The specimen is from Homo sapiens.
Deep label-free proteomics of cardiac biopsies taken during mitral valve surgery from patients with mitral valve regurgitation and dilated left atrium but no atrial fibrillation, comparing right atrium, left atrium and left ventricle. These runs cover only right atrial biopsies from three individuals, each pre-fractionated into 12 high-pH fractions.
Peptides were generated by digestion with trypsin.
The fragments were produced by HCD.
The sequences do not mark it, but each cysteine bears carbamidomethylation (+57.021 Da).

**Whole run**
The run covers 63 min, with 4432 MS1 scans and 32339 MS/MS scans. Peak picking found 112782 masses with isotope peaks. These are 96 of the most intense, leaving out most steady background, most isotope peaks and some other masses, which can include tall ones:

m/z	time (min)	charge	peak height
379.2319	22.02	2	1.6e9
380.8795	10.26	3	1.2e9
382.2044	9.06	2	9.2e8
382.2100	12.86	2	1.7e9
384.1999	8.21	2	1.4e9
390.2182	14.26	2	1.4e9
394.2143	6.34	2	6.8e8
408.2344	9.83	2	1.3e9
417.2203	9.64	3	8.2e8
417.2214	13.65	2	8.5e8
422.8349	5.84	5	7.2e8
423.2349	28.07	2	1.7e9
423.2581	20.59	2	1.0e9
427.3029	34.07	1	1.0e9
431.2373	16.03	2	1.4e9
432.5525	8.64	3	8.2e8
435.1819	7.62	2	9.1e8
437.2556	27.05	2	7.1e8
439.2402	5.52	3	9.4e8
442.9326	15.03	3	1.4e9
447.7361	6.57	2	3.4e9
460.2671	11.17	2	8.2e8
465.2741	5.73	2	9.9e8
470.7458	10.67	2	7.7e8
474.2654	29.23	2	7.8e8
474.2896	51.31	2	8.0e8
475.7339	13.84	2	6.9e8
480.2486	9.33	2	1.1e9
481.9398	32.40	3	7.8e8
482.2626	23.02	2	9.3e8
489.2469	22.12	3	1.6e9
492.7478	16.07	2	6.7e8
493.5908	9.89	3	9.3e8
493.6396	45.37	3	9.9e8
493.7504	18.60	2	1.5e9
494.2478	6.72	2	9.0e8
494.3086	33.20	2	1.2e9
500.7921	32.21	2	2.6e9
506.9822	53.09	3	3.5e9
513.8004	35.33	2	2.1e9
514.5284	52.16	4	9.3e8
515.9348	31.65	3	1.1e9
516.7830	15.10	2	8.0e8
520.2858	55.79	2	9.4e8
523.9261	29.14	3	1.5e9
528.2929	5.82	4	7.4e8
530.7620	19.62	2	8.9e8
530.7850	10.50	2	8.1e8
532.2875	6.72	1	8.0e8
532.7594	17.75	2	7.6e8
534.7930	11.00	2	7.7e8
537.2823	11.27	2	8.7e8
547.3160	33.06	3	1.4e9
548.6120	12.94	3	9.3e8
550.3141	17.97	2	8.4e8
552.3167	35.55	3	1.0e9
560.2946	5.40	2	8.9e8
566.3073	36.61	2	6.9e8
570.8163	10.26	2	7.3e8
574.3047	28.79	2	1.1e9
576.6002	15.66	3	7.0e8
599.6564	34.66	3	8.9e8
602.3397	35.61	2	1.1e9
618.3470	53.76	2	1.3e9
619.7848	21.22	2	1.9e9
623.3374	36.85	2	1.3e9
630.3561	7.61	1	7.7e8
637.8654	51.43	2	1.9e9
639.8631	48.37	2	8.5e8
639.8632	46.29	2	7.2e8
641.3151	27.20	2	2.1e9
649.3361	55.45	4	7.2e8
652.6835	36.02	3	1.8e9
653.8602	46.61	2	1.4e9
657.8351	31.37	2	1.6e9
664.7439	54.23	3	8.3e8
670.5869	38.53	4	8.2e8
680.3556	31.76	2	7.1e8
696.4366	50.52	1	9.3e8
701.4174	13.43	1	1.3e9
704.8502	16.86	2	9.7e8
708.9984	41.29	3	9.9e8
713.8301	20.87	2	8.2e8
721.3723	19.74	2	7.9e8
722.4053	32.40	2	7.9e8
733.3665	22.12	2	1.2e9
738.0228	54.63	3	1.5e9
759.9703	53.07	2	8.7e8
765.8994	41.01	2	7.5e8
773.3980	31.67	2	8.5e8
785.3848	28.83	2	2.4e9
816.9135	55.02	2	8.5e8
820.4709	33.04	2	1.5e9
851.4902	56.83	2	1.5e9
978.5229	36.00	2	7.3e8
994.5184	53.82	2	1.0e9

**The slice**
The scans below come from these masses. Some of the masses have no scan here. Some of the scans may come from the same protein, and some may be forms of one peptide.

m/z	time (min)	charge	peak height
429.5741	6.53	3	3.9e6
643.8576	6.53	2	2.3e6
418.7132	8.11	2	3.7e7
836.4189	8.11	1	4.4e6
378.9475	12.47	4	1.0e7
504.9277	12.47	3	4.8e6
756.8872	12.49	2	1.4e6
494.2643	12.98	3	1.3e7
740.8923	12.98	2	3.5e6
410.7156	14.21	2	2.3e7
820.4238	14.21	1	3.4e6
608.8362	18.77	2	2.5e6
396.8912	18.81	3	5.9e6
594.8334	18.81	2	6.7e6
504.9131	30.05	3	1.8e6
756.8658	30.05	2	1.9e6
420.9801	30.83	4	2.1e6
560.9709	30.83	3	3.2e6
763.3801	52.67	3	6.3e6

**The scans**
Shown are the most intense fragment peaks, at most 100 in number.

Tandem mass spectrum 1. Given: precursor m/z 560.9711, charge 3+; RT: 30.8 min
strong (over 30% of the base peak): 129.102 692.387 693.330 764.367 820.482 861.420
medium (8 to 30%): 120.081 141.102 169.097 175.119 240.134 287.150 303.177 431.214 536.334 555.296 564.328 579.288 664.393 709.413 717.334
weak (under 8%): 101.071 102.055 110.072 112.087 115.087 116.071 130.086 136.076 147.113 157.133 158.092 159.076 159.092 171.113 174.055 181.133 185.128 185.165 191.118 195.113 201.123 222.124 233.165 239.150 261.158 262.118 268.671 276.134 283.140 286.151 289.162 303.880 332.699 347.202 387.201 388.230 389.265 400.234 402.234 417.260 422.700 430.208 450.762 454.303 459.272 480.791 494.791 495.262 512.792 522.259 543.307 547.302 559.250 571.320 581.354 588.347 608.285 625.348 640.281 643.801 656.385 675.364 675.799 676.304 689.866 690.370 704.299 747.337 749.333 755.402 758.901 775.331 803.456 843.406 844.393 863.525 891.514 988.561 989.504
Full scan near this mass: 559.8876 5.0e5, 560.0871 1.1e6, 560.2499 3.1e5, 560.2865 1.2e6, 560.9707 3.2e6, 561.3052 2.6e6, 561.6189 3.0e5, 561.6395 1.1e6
Suggested sequence: FRLFQKPANFEQR
Match probability: 0.99
Identified fragments: 101.07 imm(Q); 102.06 imm(E); 112.09 imm(R-NH3); 120.08 imm(F); 141.10 internal PA-CO; 158.09 y1-NH3+; 169.10 internal PA; 175.12 y1+; 233.17 internal LF-CO; 261.16 internal LF; 262.12 internal NF; 276.13 internal FQ; 283.14 internal PAN; 286.15 y2-NH3+; 287.15 b2-NH3+; 303.18 y2+; 389.27 a3+; 400.23 b3-NH3+; 402.23 b6-NH3++; 417.26 b3+; 422.70 y7-NH3++; 430.21 internal PANF; 431.21 y7++; 450.76 b7-NH3++; 459.27 b7++; 494.79 b8++; 495.26 y8++; 536.33 a4+; 547.30 b4-NH3+; 555.30 p-NH3+++; 559.25 internal PANFE; 564.33 b4+; 579.29 y4+; 625.35 b10++; 664.39 a5+; 675.36 b5-NH3+; 676.30 y5-NH3+; 689.87 b11++; 690.37 b11++ isotope; 692.39 b5+; 693.33 y5+; 747.34 y6-NH3+; 758.90 y12-NH3++; 764.37 y6+; 803.46 b6-NH3+; 820.48 b6+; 843.41 y7-H2O+; 844.39 y7-NH3+; 861.42 y7+

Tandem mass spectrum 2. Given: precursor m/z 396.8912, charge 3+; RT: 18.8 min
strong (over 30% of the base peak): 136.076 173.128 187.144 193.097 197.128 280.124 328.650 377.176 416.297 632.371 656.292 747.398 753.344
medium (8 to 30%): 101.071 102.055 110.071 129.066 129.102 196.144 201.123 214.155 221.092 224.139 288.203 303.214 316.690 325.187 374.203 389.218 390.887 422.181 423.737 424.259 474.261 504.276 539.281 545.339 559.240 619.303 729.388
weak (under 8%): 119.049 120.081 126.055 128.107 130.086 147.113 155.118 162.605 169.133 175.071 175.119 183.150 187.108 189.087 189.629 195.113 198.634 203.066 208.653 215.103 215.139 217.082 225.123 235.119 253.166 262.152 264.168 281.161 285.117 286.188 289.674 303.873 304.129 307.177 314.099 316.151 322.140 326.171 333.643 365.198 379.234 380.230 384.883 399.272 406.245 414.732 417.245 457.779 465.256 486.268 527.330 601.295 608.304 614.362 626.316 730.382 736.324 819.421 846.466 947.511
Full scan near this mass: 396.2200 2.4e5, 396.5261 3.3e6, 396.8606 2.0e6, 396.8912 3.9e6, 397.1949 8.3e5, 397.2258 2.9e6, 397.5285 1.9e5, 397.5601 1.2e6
Suggested sequence: QITVDSEIRK
Match probability: 0.99
Identified fragments: 101.07 a1+; 102.06 imm(E); 129.10 y1-H2O+; 130.09 y1-NH3+; 147.11 y1+; 208.65 y3++; 214.16 a2+; 224.14 b2-H2O+; 225.12 b2-NH3+; 264.17 y4-H2O++; 286.19 y2-NH3+; 303.21 y2+; 316.15 internal TVD; 316.69 y5++; 325.19 b3-H2O+; 326.17 b3-NH3+; 365.20 y6-H2O++; 374.20 y6++; 390.89 p-H2O+++; 399.27 y3-NH3+; 414.73 y7-H2O++; 416.30 y3+; 423.74 y7++; 424.26 b4-H2O+; 465.26 y8-H2O++; 474.26 y8++; 486.27 internal SEIR; 527.33 y4-H2O+; 539.28 b5-H2O+; 545.34 y4+; 614.36 y5-H2O+; 626.32 b6-H2O+; 632.37 y5+; 729.39 y6-H2O+; 747.40 y6+; 846.47 y7+; 947.51 y8+
Looks chimeric with: GYTLPPHCSR, charge 3, m/z 396.53; its peaks: 175.12 y1+; 221.09 b2+; 262.15 y2+; 322.14 b3+; 422.18 y3+; 559.24 y4+; 656.29 y5+; 753.34 y6+

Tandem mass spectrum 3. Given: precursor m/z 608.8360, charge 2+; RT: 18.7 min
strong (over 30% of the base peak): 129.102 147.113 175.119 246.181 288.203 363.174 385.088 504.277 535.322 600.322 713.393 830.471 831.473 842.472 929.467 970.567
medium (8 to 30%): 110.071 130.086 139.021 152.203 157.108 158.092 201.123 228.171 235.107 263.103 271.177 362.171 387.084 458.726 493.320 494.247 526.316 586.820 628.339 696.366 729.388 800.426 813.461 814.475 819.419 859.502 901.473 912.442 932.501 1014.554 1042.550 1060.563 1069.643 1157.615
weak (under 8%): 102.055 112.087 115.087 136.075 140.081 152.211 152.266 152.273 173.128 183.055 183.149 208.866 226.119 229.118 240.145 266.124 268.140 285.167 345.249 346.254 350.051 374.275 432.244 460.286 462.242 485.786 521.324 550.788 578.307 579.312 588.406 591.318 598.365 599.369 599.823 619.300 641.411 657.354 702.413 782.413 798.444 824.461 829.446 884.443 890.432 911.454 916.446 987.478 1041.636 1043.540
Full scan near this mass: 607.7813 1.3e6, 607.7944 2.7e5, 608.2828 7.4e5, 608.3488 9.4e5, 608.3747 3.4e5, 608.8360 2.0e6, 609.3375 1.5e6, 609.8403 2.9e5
Suggested sequence: RQITVDSEIR
Match probability: 0.99
Identified fragments: 102.06 imm(E); 112.09 imm(R-NH3); 157.11 y1-H2O+; 158.09 y1-NH3+; 175.12 y1+; 268.14 b2-NH3+; 271.18 y2-NH3+; 285.17 b2+; 288.20 y2+; 504.28 y4+; 598.37 b5+; 600.32 p-NH3++; 619.30 y5+; 696.37 b6-NH3+; 713.39 b6+; 782.41 b7-H2O+; 800.43 b7+; 819.42 y7+; 901.47 a8+; 911.45 b8-H2O+; 912.44 b8-NH3+; 929.47 b8+; 932.50 y8+; 1014.55 a9+; 1042.55 b9+; 1043.54 y9-NH3+; 1060.56 y9+

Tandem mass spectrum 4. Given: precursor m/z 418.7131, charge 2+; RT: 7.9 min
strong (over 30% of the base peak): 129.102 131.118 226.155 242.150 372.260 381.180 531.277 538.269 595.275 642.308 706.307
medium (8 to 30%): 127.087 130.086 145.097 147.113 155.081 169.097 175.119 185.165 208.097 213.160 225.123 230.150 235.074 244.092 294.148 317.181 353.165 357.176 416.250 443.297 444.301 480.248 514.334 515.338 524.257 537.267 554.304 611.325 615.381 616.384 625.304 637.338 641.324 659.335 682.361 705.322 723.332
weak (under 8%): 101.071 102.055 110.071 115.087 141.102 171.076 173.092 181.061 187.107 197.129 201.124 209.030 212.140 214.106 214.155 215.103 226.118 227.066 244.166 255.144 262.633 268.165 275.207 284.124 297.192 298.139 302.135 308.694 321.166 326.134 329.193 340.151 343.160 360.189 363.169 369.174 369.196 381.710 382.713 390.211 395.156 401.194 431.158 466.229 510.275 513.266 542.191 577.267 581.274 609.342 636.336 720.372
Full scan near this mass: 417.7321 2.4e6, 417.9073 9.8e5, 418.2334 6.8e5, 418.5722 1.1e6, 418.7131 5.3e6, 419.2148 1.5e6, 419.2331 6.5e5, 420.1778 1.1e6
Suggested sequence: LQDVSM(ox)K
Match probability: 0.99
Identified fragments: 101.07 imm(Q); 129.10 y1-H2O+; 130.09 y1-NH3+; 147.11 y1+; 214.16 a2+; 225.12 b2-NH3+; 230.15 y2-CH4SO+; 242.15 b2+; 284.12 internal DVS-H2O; 294.15 y2+; 298.14 y5++; 302.14 internal DVS; 317.18 y3-CH4SO+; 340.15 b3-NH3+; 343.16 internal QDV; 353.17 y6-H2O++; 357.18 b3+; 363.17 y3-H2O+; 381.18 y3+; 416.25 y4-CH4SO+; 480.25 y4+; 531.28 y5-CH4SO+; 577.27 y5-H2O+; 595.28 y5+; 659.34 y6-CH4SO+; 705.32 y6-H2O+; 706.31 y6-NH3+; 723.33 y6+

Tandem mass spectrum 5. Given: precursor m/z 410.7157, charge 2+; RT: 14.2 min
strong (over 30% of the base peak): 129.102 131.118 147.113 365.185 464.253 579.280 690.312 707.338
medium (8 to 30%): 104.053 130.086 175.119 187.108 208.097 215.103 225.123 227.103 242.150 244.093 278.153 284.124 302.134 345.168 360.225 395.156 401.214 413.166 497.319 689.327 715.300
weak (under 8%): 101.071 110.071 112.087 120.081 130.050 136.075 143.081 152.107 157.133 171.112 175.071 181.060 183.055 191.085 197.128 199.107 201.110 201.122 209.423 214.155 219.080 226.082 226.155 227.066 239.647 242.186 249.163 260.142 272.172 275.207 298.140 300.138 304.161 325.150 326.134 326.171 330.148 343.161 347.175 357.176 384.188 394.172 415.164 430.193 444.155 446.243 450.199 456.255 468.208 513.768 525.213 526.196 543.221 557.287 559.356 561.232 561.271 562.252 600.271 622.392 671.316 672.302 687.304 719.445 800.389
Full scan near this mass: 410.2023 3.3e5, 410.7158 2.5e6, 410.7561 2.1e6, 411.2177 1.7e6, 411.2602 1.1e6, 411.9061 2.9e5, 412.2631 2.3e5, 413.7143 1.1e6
Compared with scan 4, the neutral mass is about 15.99 Da lighter. Shared peaks include that scan's b2+, b3+ and y1+. Moved by the same mass: that scan's y2+ to 278.15, y3+ to 365.19, y4+ to 464.25, y5+ to 579.28, y6+ to 707.34.
Suggested sequence: LQDVSMK
Match probability: 0.99
Identified fragments: 101.07 imm(Q); 104.05 imm(M); 129.10 y1-H2O+; 130.09 y1-NH3+; 147.11 y1+; 187.11 internal VS; 191.09 internal SM-CO; 214.16 a2+; 215.10 internal DV; 219.08 internal SM; 225.12 b2-NH3+; 242.15 b2+; 244.09 internal QD; 260.14 y2-H2O+; 278.15 y2+; 284.12 internal DVS-H2O; 302.13 internal DVS; 343.16 internal QDV; 345.17 y6-H2O++; 347.18 y3-H2O+; 357.18 b3+; 365.19 y3+; 430.19 internal QDVS; 446.24 y4-H2O+; 464.25 y4+; 561.27 y5-H2O+; 562.25 y5-NH3+; 579.28 y5+; 689.33 y6-H2O+; 690.31 y6-NH3+; 707.34 y6+

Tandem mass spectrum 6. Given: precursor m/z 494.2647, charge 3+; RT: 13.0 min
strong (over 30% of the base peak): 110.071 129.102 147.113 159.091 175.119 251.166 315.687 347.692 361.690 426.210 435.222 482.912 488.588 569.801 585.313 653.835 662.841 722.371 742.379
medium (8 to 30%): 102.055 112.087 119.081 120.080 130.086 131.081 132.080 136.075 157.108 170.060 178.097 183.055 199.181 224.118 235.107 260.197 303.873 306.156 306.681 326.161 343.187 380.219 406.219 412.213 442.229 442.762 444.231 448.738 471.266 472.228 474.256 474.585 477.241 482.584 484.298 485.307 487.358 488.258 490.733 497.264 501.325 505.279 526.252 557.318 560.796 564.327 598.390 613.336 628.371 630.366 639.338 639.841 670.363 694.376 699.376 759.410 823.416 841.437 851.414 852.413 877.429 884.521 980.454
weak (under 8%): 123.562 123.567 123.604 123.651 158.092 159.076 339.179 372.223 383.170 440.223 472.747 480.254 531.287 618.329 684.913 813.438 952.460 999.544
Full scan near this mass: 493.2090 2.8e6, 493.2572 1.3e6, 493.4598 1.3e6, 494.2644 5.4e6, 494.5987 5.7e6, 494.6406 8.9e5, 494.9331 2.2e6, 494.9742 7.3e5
Suggested sequence: WRELHEEAVRR
Match probability: 0.98
Identified fragments: 102.06 imm(E); 110.07 imm(H); 112.09 imm(R-NH3); 157.11 y1-H2O+; 158.09 y1-NH3+; 159.09 imm(W); 175.12 y1+; 251.17 y4++; 306.68 y5-H2O++; 315.69 y5++; 326.16 b2-NH3+; 343.19 b2+; 361.69 b5++; 426.21 b6++; 440.22 y7-NH3++; 444.23 a3+; 448.74 y7++; 472.23 b3+; 484.30 y4-NH3+; 488.26 p-H2O+++; 488.59 p-NH3+++; 490.73 b7++; 501.33 y4+; 505.28 y8++; 526.25 b8++; 557.32 a4+; 560.80 y9-H2O++; 569.80 y9++; 585.31 b4+; 613.34 y5-NH3+; 630.37 y5+; 639.34 y10-NH3++; 639.84 y10-NH3++ isotope; 653.84 b10++; 694.38 a5+; 722.37 b5+; 742.38 y6-NH3+; 759.41 y6+; 823.42 a6+; 851.41 b6+; 952.46 a7+; 980.45 b7+

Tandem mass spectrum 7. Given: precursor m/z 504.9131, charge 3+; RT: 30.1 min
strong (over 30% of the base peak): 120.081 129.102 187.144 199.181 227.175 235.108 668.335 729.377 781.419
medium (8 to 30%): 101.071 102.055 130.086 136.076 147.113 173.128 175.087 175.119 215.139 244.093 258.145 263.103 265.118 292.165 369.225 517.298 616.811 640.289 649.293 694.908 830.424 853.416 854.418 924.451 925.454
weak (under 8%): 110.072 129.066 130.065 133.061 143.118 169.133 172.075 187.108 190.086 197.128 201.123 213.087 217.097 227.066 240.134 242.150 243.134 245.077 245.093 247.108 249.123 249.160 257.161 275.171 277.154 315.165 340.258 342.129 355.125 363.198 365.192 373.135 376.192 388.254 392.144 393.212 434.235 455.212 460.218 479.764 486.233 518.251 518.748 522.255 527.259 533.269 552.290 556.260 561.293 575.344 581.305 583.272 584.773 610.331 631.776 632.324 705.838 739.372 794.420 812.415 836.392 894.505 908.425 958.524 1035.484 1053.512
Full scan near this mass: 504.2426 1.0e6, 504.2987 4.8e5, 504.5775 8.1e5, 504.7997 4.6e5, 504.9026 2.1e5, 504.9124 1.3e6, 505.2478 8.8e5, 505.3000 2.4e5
Suggested sequence: DFEYKTPDELQK
Match probability: 0.99
Identified fragments: 101.07 imm(Q); 102.06 imm(E); 120.08 imm(F); 129.10 y1-H2O+; 130.09 y1-NH3+; 136.08 imm(Y); 147.11 y1+; 235.11 a2+; 245.09 b2-H2O+; 257.16 y2-H2O+; 258.15 y2-NH3+; 263.10 b2+; 275.17 y2+; 342.13 internal PDE; 365.19 y6++; 388.25 y3+; 392.14 b3+; 393.21 internal YKT; 455.21 internal PDEL; 479.76 y8++; 517.30 y4+; 522.26 internal EYKT; 552.29 y9-H2O++; 561.29 y9++; 583.27 internal PDELQ; 616.81 y10-H2O++; 632.32 y5+; 729.38 y6+; 812.42 y7-H2O+; 830.42 y7+; 958.52 y8+

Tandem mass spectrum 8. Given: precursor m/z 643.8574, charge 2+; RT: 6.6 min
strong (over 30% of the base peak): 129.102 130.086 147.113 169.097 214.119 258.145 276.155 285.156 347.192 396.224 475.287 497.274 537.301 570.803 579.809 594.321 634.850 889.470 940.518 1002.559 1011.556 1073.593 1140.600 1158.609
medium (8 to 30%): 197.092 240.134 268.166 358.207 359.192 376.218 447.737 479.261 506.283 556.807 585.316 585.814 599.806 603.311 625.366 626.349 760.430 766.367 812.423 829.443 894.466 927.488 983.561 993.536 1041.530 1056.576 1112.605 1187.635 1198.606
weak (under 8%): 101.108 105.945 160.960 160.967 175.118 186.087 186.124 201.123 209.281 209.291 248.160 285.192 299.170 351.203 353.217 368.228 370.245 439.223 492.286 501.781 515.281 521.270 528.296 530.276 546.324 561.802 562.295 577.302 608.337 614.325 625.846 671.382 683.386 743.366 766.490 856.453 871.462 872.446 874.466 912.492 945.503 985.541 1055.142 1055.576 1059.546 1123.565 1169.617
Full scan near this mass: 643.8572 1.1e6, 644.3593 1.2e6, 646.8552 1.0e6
Suggested sequence: VNAIEREKAEK
Match probability: 0.99
Identified fragments: 101.11 imm(K); 129.10 y1-H2O+; 130.09 y1-NH3+; 147.11 y1+; 186.09 internal NA; 186.12 a2+; 197.09 b2-NH3+; 214.12 b2+; 258.15 y2-H2O+; 276.16 y2+; 285.16 b3+; 299.17 internal NAI; 347.19 y3+; 475.29 y4+; 497.27 b9-H2O++; 501.78 y8++; 506.28 b9++; 528.30 y9-H2O++; 537.30 y9++; 561.80 b10-H2O++; 562.30 b10-NH3++; 570.80 b10++; 585.32 y10-H2O++; 585.81 y10-NH3++; 594.32 y10++; 634.85 p-H2O++; 683.39 b6+; 760.43 y6+; 812.42 b7+; 871.46 y7-H2O+; 872.45 y7-NH3+; 889.47 y7+; 940.52 b8+; 983.56 a9+; 1002.56 y8+; 1011.56 b9+; 1055.58 y9-H2O+; 1056.58 y9-NH3+; 1073.59 y9+; 1112.61 a10+; 1123.57 b10-NH3+; 1140.60 b10+; 1169.62 y10-H2O+; 1187.64 y10+

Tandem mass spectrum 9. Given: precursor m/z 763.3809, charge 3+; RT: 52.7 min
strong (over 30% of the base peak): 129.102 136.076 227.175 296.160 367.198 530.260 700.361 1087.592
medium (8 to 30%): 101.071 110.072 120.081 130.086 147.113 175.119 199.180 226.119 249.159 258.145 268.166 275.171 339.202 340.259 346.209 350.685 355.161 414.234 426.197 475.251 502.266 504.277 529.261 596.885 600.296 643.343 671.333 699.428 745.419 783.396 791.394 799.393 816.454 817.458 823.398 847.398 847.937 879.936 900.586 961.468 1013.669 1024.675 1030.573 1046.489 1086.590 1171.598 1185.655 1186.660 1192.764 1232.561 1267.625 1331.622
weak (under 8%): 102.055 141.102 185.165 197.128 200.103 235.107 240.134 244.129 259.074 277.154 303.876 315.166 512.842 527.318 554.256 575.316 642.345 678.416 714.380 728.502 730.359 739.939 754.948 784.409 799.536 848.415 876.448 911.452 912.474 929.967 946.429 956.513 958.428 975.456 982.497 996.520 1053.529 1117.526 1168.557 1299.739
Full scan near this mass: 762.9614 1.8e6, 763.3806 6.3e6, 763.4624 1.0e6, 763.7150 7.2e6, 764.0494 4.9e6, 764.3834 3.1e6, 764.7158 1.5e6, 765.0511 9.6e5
Suggested sequence: (pyro)-QLAAYIADKVDAAQM(ox)PQEAQK
Match probability: 0.99
Identified fragments: 101.07 imm(Q); 102.06 imm(E); 129.10 y1-H2O+; 130.09 y1-NH3+; 136.08 imm(Y); 147.11 y1+; 197.13 a2+; 200.10 internal AQ; 226.12 internal PQ; 235.11 internal AY; 244.13 internal DK; 249.16 internal YI-CO; 258.15 y2-NH3+; 268.17 a3+; 275.17 y2+; 277.15 internal YI; 296.16 b3+; 315.17 internal ADK; 339.20 a4+; 346.21 y3+; 350.69 y6++; 355.16 internal PQE; 367.20 b4+; 414.23 internal ADKV; 426.20 internal PQEA; 475.25 y4+; 502.27 a5+; 530.26 b5+; 554.26 internal PQEAQ; 643.34 b6+; 700.36 y6+; 714.38 b7+; 730.36 y13++; 783.40 y7-CH4SO+; 791.39 y15-CH4SO++; 823.40 y15++; 847.40 y7+; 847.94 y16-CH4SO++; 879.94 y16++; 911.45 y8-CH4SO+; 958.43 y8-NH3+; 961.47 y17++; 975.46 y8+; 982.50 y9-CH4SO+; 1046.49 y9+; 1053.53 y10-CH4SO+; 1117.53 y10+; 1168.56 y11-CH4SO+; 1171.60 b11+; 1232.56 y11+; 1267.63 y12-CH4SO+; 1331.62 y12+

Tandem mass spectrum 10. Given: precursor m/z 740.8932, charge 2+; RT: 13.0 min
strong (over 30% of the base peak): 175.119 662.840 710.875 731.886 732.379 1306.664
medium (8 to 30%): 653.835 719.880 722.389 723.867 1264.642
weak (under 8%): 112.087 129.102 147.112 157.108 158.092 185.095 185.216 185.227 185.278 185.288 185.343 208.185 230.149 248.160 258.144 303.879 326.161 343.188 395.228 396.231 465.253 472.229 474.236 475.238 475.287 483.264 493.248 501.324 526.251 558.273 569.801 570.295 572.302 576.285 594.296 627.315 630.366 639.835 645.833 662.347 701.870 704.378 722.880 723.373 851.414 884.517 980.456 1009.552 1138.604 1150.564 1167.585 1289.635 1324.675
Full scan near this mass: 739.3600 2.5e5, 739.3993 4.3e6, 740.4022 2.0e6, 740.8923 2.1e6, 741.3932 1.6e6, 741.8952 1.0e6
Same neutral mass as scan 6, in a different charge state and at about the same time. Recurring here: that scan's b6+, b7+, b8++, b10++, y1+, y4+, y5+ and y9++.
Suggested sequence: WRELHEEAVRR
Match probability: 0.98
Identified fragments: 112.09 imm(R-NH3); 157.11 y1-H2O+; 158.09 y1-NH3+; 175.12 y1+; 326.16 b2-NH3+; 343.19 b2+; 472.23 b3+; 501.32 y4+; 526.25 b8++; 569.80 y9++; 630.37 y5+; 653.84 b10++; 731.89 p-H2O++; 732.38 p-NH3++; 851.41 b6+; 980.46 b7+; 1009.55 y8+; 1138.60 y9+; 1150.56 b9+; 1289.64 b10-NH3+; 1306.66 b10+

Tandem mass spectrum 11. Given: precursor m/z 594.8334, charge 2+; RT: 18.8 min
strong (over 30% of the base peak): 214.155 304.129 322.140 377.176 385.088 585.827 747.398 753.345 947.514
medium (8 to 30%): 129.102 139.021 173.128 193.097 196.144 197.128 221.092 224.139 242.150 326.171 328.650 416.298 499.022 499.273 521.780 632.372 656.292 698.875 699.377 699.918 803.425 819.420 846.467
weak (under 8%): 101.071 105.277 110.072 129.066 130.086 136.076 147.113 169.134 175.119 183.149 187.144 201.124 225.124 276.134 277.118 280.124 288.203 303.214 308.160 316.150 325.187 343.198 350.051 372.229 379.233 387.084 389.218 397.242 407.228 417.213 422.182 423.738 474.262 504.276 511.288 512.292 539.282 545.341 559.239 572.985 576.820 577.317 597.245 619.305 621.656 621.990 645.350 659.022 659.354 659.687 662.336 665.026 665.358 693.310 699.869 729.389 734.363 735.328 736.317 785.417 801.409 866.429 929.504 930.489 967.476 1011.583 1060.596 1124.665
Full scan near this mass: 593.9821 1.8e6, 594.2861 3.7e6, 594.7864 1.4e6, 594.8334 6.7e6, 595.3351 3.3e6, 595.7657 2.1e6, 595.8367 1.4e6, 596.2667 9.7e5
The same neutral mass as scan 2, at another charge and at about the same time. The peaks in common include scan 2's y3+, y4+, y5+, y6+, y7+, y7++, y8+ and y8++.
Suggested sequence: QITVDSEIRK
Match probability: 0.99
Identified fragments: 101.07 a1+; 129.10 y1-H2O+; 130.09 y1-NH3+; 147.11 y1+; 214.16 a2+; 224.14 b2-H2O+; 225.12 b2-NH3+; 242.15 b2+; 303.21 y2+; 316.15 internal TVD; 325.19 b3-H2O+; 326.17 b3-NH3+; 343.20 b3+; 416.30 y3+; 423.74 y7++; 474.26 y8++; 521.78 b9++; 539.28 b5-H2O+; 545.34 y4+; 585.83 p-H2O++; 632.37 y5+; 729.39 y6-H2O+; 747.40 y6+; 846.47 y7+; 929.50 y8-H2O+; 930.49 y8-NH3+; 947.51 y8+; 1060.60 y9+
Looks chimeric with: GYTLPPHCSR, charge 2, m/z 594.29; its peaks: 175.12 y1+; 221.09 b2+; 322.14 b3+; 422.18 y3+; 559.24 y4+; 656.29 y5+; 753.35 y6+; 866.43 y7+; 967.48 y8+

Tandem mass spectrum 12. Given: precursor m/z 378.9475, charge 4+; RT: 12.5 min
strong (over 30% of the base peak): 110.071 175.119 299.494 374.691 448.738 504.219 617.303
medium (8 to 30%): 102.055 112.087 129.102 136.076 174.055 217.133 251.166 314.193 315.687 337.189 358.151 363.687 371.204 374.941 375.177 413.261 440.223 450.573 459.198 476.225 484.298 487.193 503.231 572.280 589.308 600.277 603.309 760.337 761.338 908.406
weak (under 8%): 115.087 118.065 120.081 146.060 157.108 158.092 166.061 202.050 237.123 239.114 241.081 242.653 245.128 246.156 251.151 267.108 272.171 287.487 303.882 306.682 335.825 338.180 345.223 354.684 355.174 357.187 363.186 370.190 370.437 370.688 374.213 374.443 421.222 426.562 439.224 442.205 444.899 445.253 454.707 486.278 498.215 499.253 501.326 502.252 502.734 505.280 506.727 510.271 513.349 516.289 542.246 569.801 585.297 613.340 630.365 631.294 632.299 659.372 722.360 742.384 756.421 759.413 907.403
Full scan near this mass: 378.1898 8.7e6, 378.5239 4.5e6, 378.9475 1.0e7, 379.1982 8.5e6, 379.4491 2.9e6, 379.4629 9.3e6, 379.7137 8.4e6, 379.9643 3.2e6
Compared with scan 6, the neutral mass is about 31.99 Da heavier. Shared peaks include scan 6's y4+, y4++, y5+, y5++, y6+, y7++, y8++ and y9++. Shifted by that mass, divided by the ion's charge: that scan's b2+ to 375.18, b3+ to 504.22, b4+ to 617.30, b6++ to 442.21, b7++ to 506.73.
Suggested sequence: W(diox)RELHEEAVRR
Match probability: 0.90
Identified fragments: 102.06 imm(E); 110.07 imm(H); 112.09 imm(R-NH3); 157.11 y1-H2O+; 158.09 y1-NH3+; 175.12 y1+; 239.11 internal HE-CO; 242.65 y4-NH3++; 251.15 internal LH; 251.17 y4++; 267.11 internal HE; 299.49 y7+++; 306.68 y5-H2O++; 314.19 y2-NH3+; 315.69 y5++; 337.19 y8+++; 358.15 b2-NH3+; 371.20 y6-H2O++; 374.44 p-H2O++++; 374.69 p-NH3++++; 374.94 p-NH3++++ isotope; 375.18 b2+; 413.26 y3-NH3+; 440.22 y7-NH3++; 442.21 b6++; 448.74 y7++; 476.23 a3+; 484.30 y4-NH3+; 487.19 b3-NH3+; 498.22 b7-NH3++; 501.33 y4+; 504.22 b3+; 505.28 y8++; 506.73 b7++; 542.25 b8++; 569.80 y9++; 589.31 a4+; 600.28 b4-NH3+; 613.34 y5-NH3+; 617.30 b4+; 630.37 y5+; 742.38 y6-NH3+; 759.41 y6+

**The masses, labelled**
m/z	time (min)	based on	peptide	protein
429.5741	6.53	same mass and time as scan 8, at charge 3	VNAIEREKAEK	DMD
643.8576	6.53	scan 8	VNAIEREKAEK	DMD
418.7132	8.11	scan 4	LQDVSM(ox)K	DMD
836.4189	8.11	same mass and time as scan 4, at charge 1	LQDVSM(ox)K	DMD
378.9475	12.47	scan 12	W(diox)RELHEEAVRR	DMD
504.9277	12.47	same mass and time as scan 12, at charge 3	W(diox)RELHEEAVRR	DMD
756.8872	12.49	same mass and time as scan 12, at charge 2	W(diox)RELHEEAVRR	DMD
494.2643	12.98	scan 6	WRELHEEAVRR	DMD
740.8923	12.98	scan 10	WRELHEEAVRR	DMD
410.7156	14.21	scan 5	LQDVSMK	DMD
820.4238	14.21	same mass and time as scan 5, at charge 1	LQDVSMK	DMD
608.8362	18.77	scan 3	RQITVDSEIR	DMD
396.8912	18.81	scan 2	QITVDSEIRK	DMD
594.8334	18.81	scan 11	QITVDSEIRK	DMD
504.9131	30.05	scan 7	DFEYKTPDELQK	DMD
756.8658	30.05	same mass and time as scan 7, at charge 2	DFEYKTPDELQK	DMD
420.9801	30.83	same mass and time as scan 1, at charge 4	FRLFQKPANFEQR	DMD
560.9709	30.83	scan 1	FRLFQKPANFEQR	DMD
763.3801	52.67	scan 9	(pyro)-QLAAYIADKVDAAQM(ox)PQEAQK	DMD

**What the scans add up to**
- Scans 1, 2, 3, 4, 5, 6, 7, 8, 9, 10, 11 and 12: 8 peptides of Dystrophin (DMD, P11532). These scans cover residues 712-722, 763-773, 1184-1195, 1351-1361, 1392-1412 and 1451-1470 of its 3685 residues.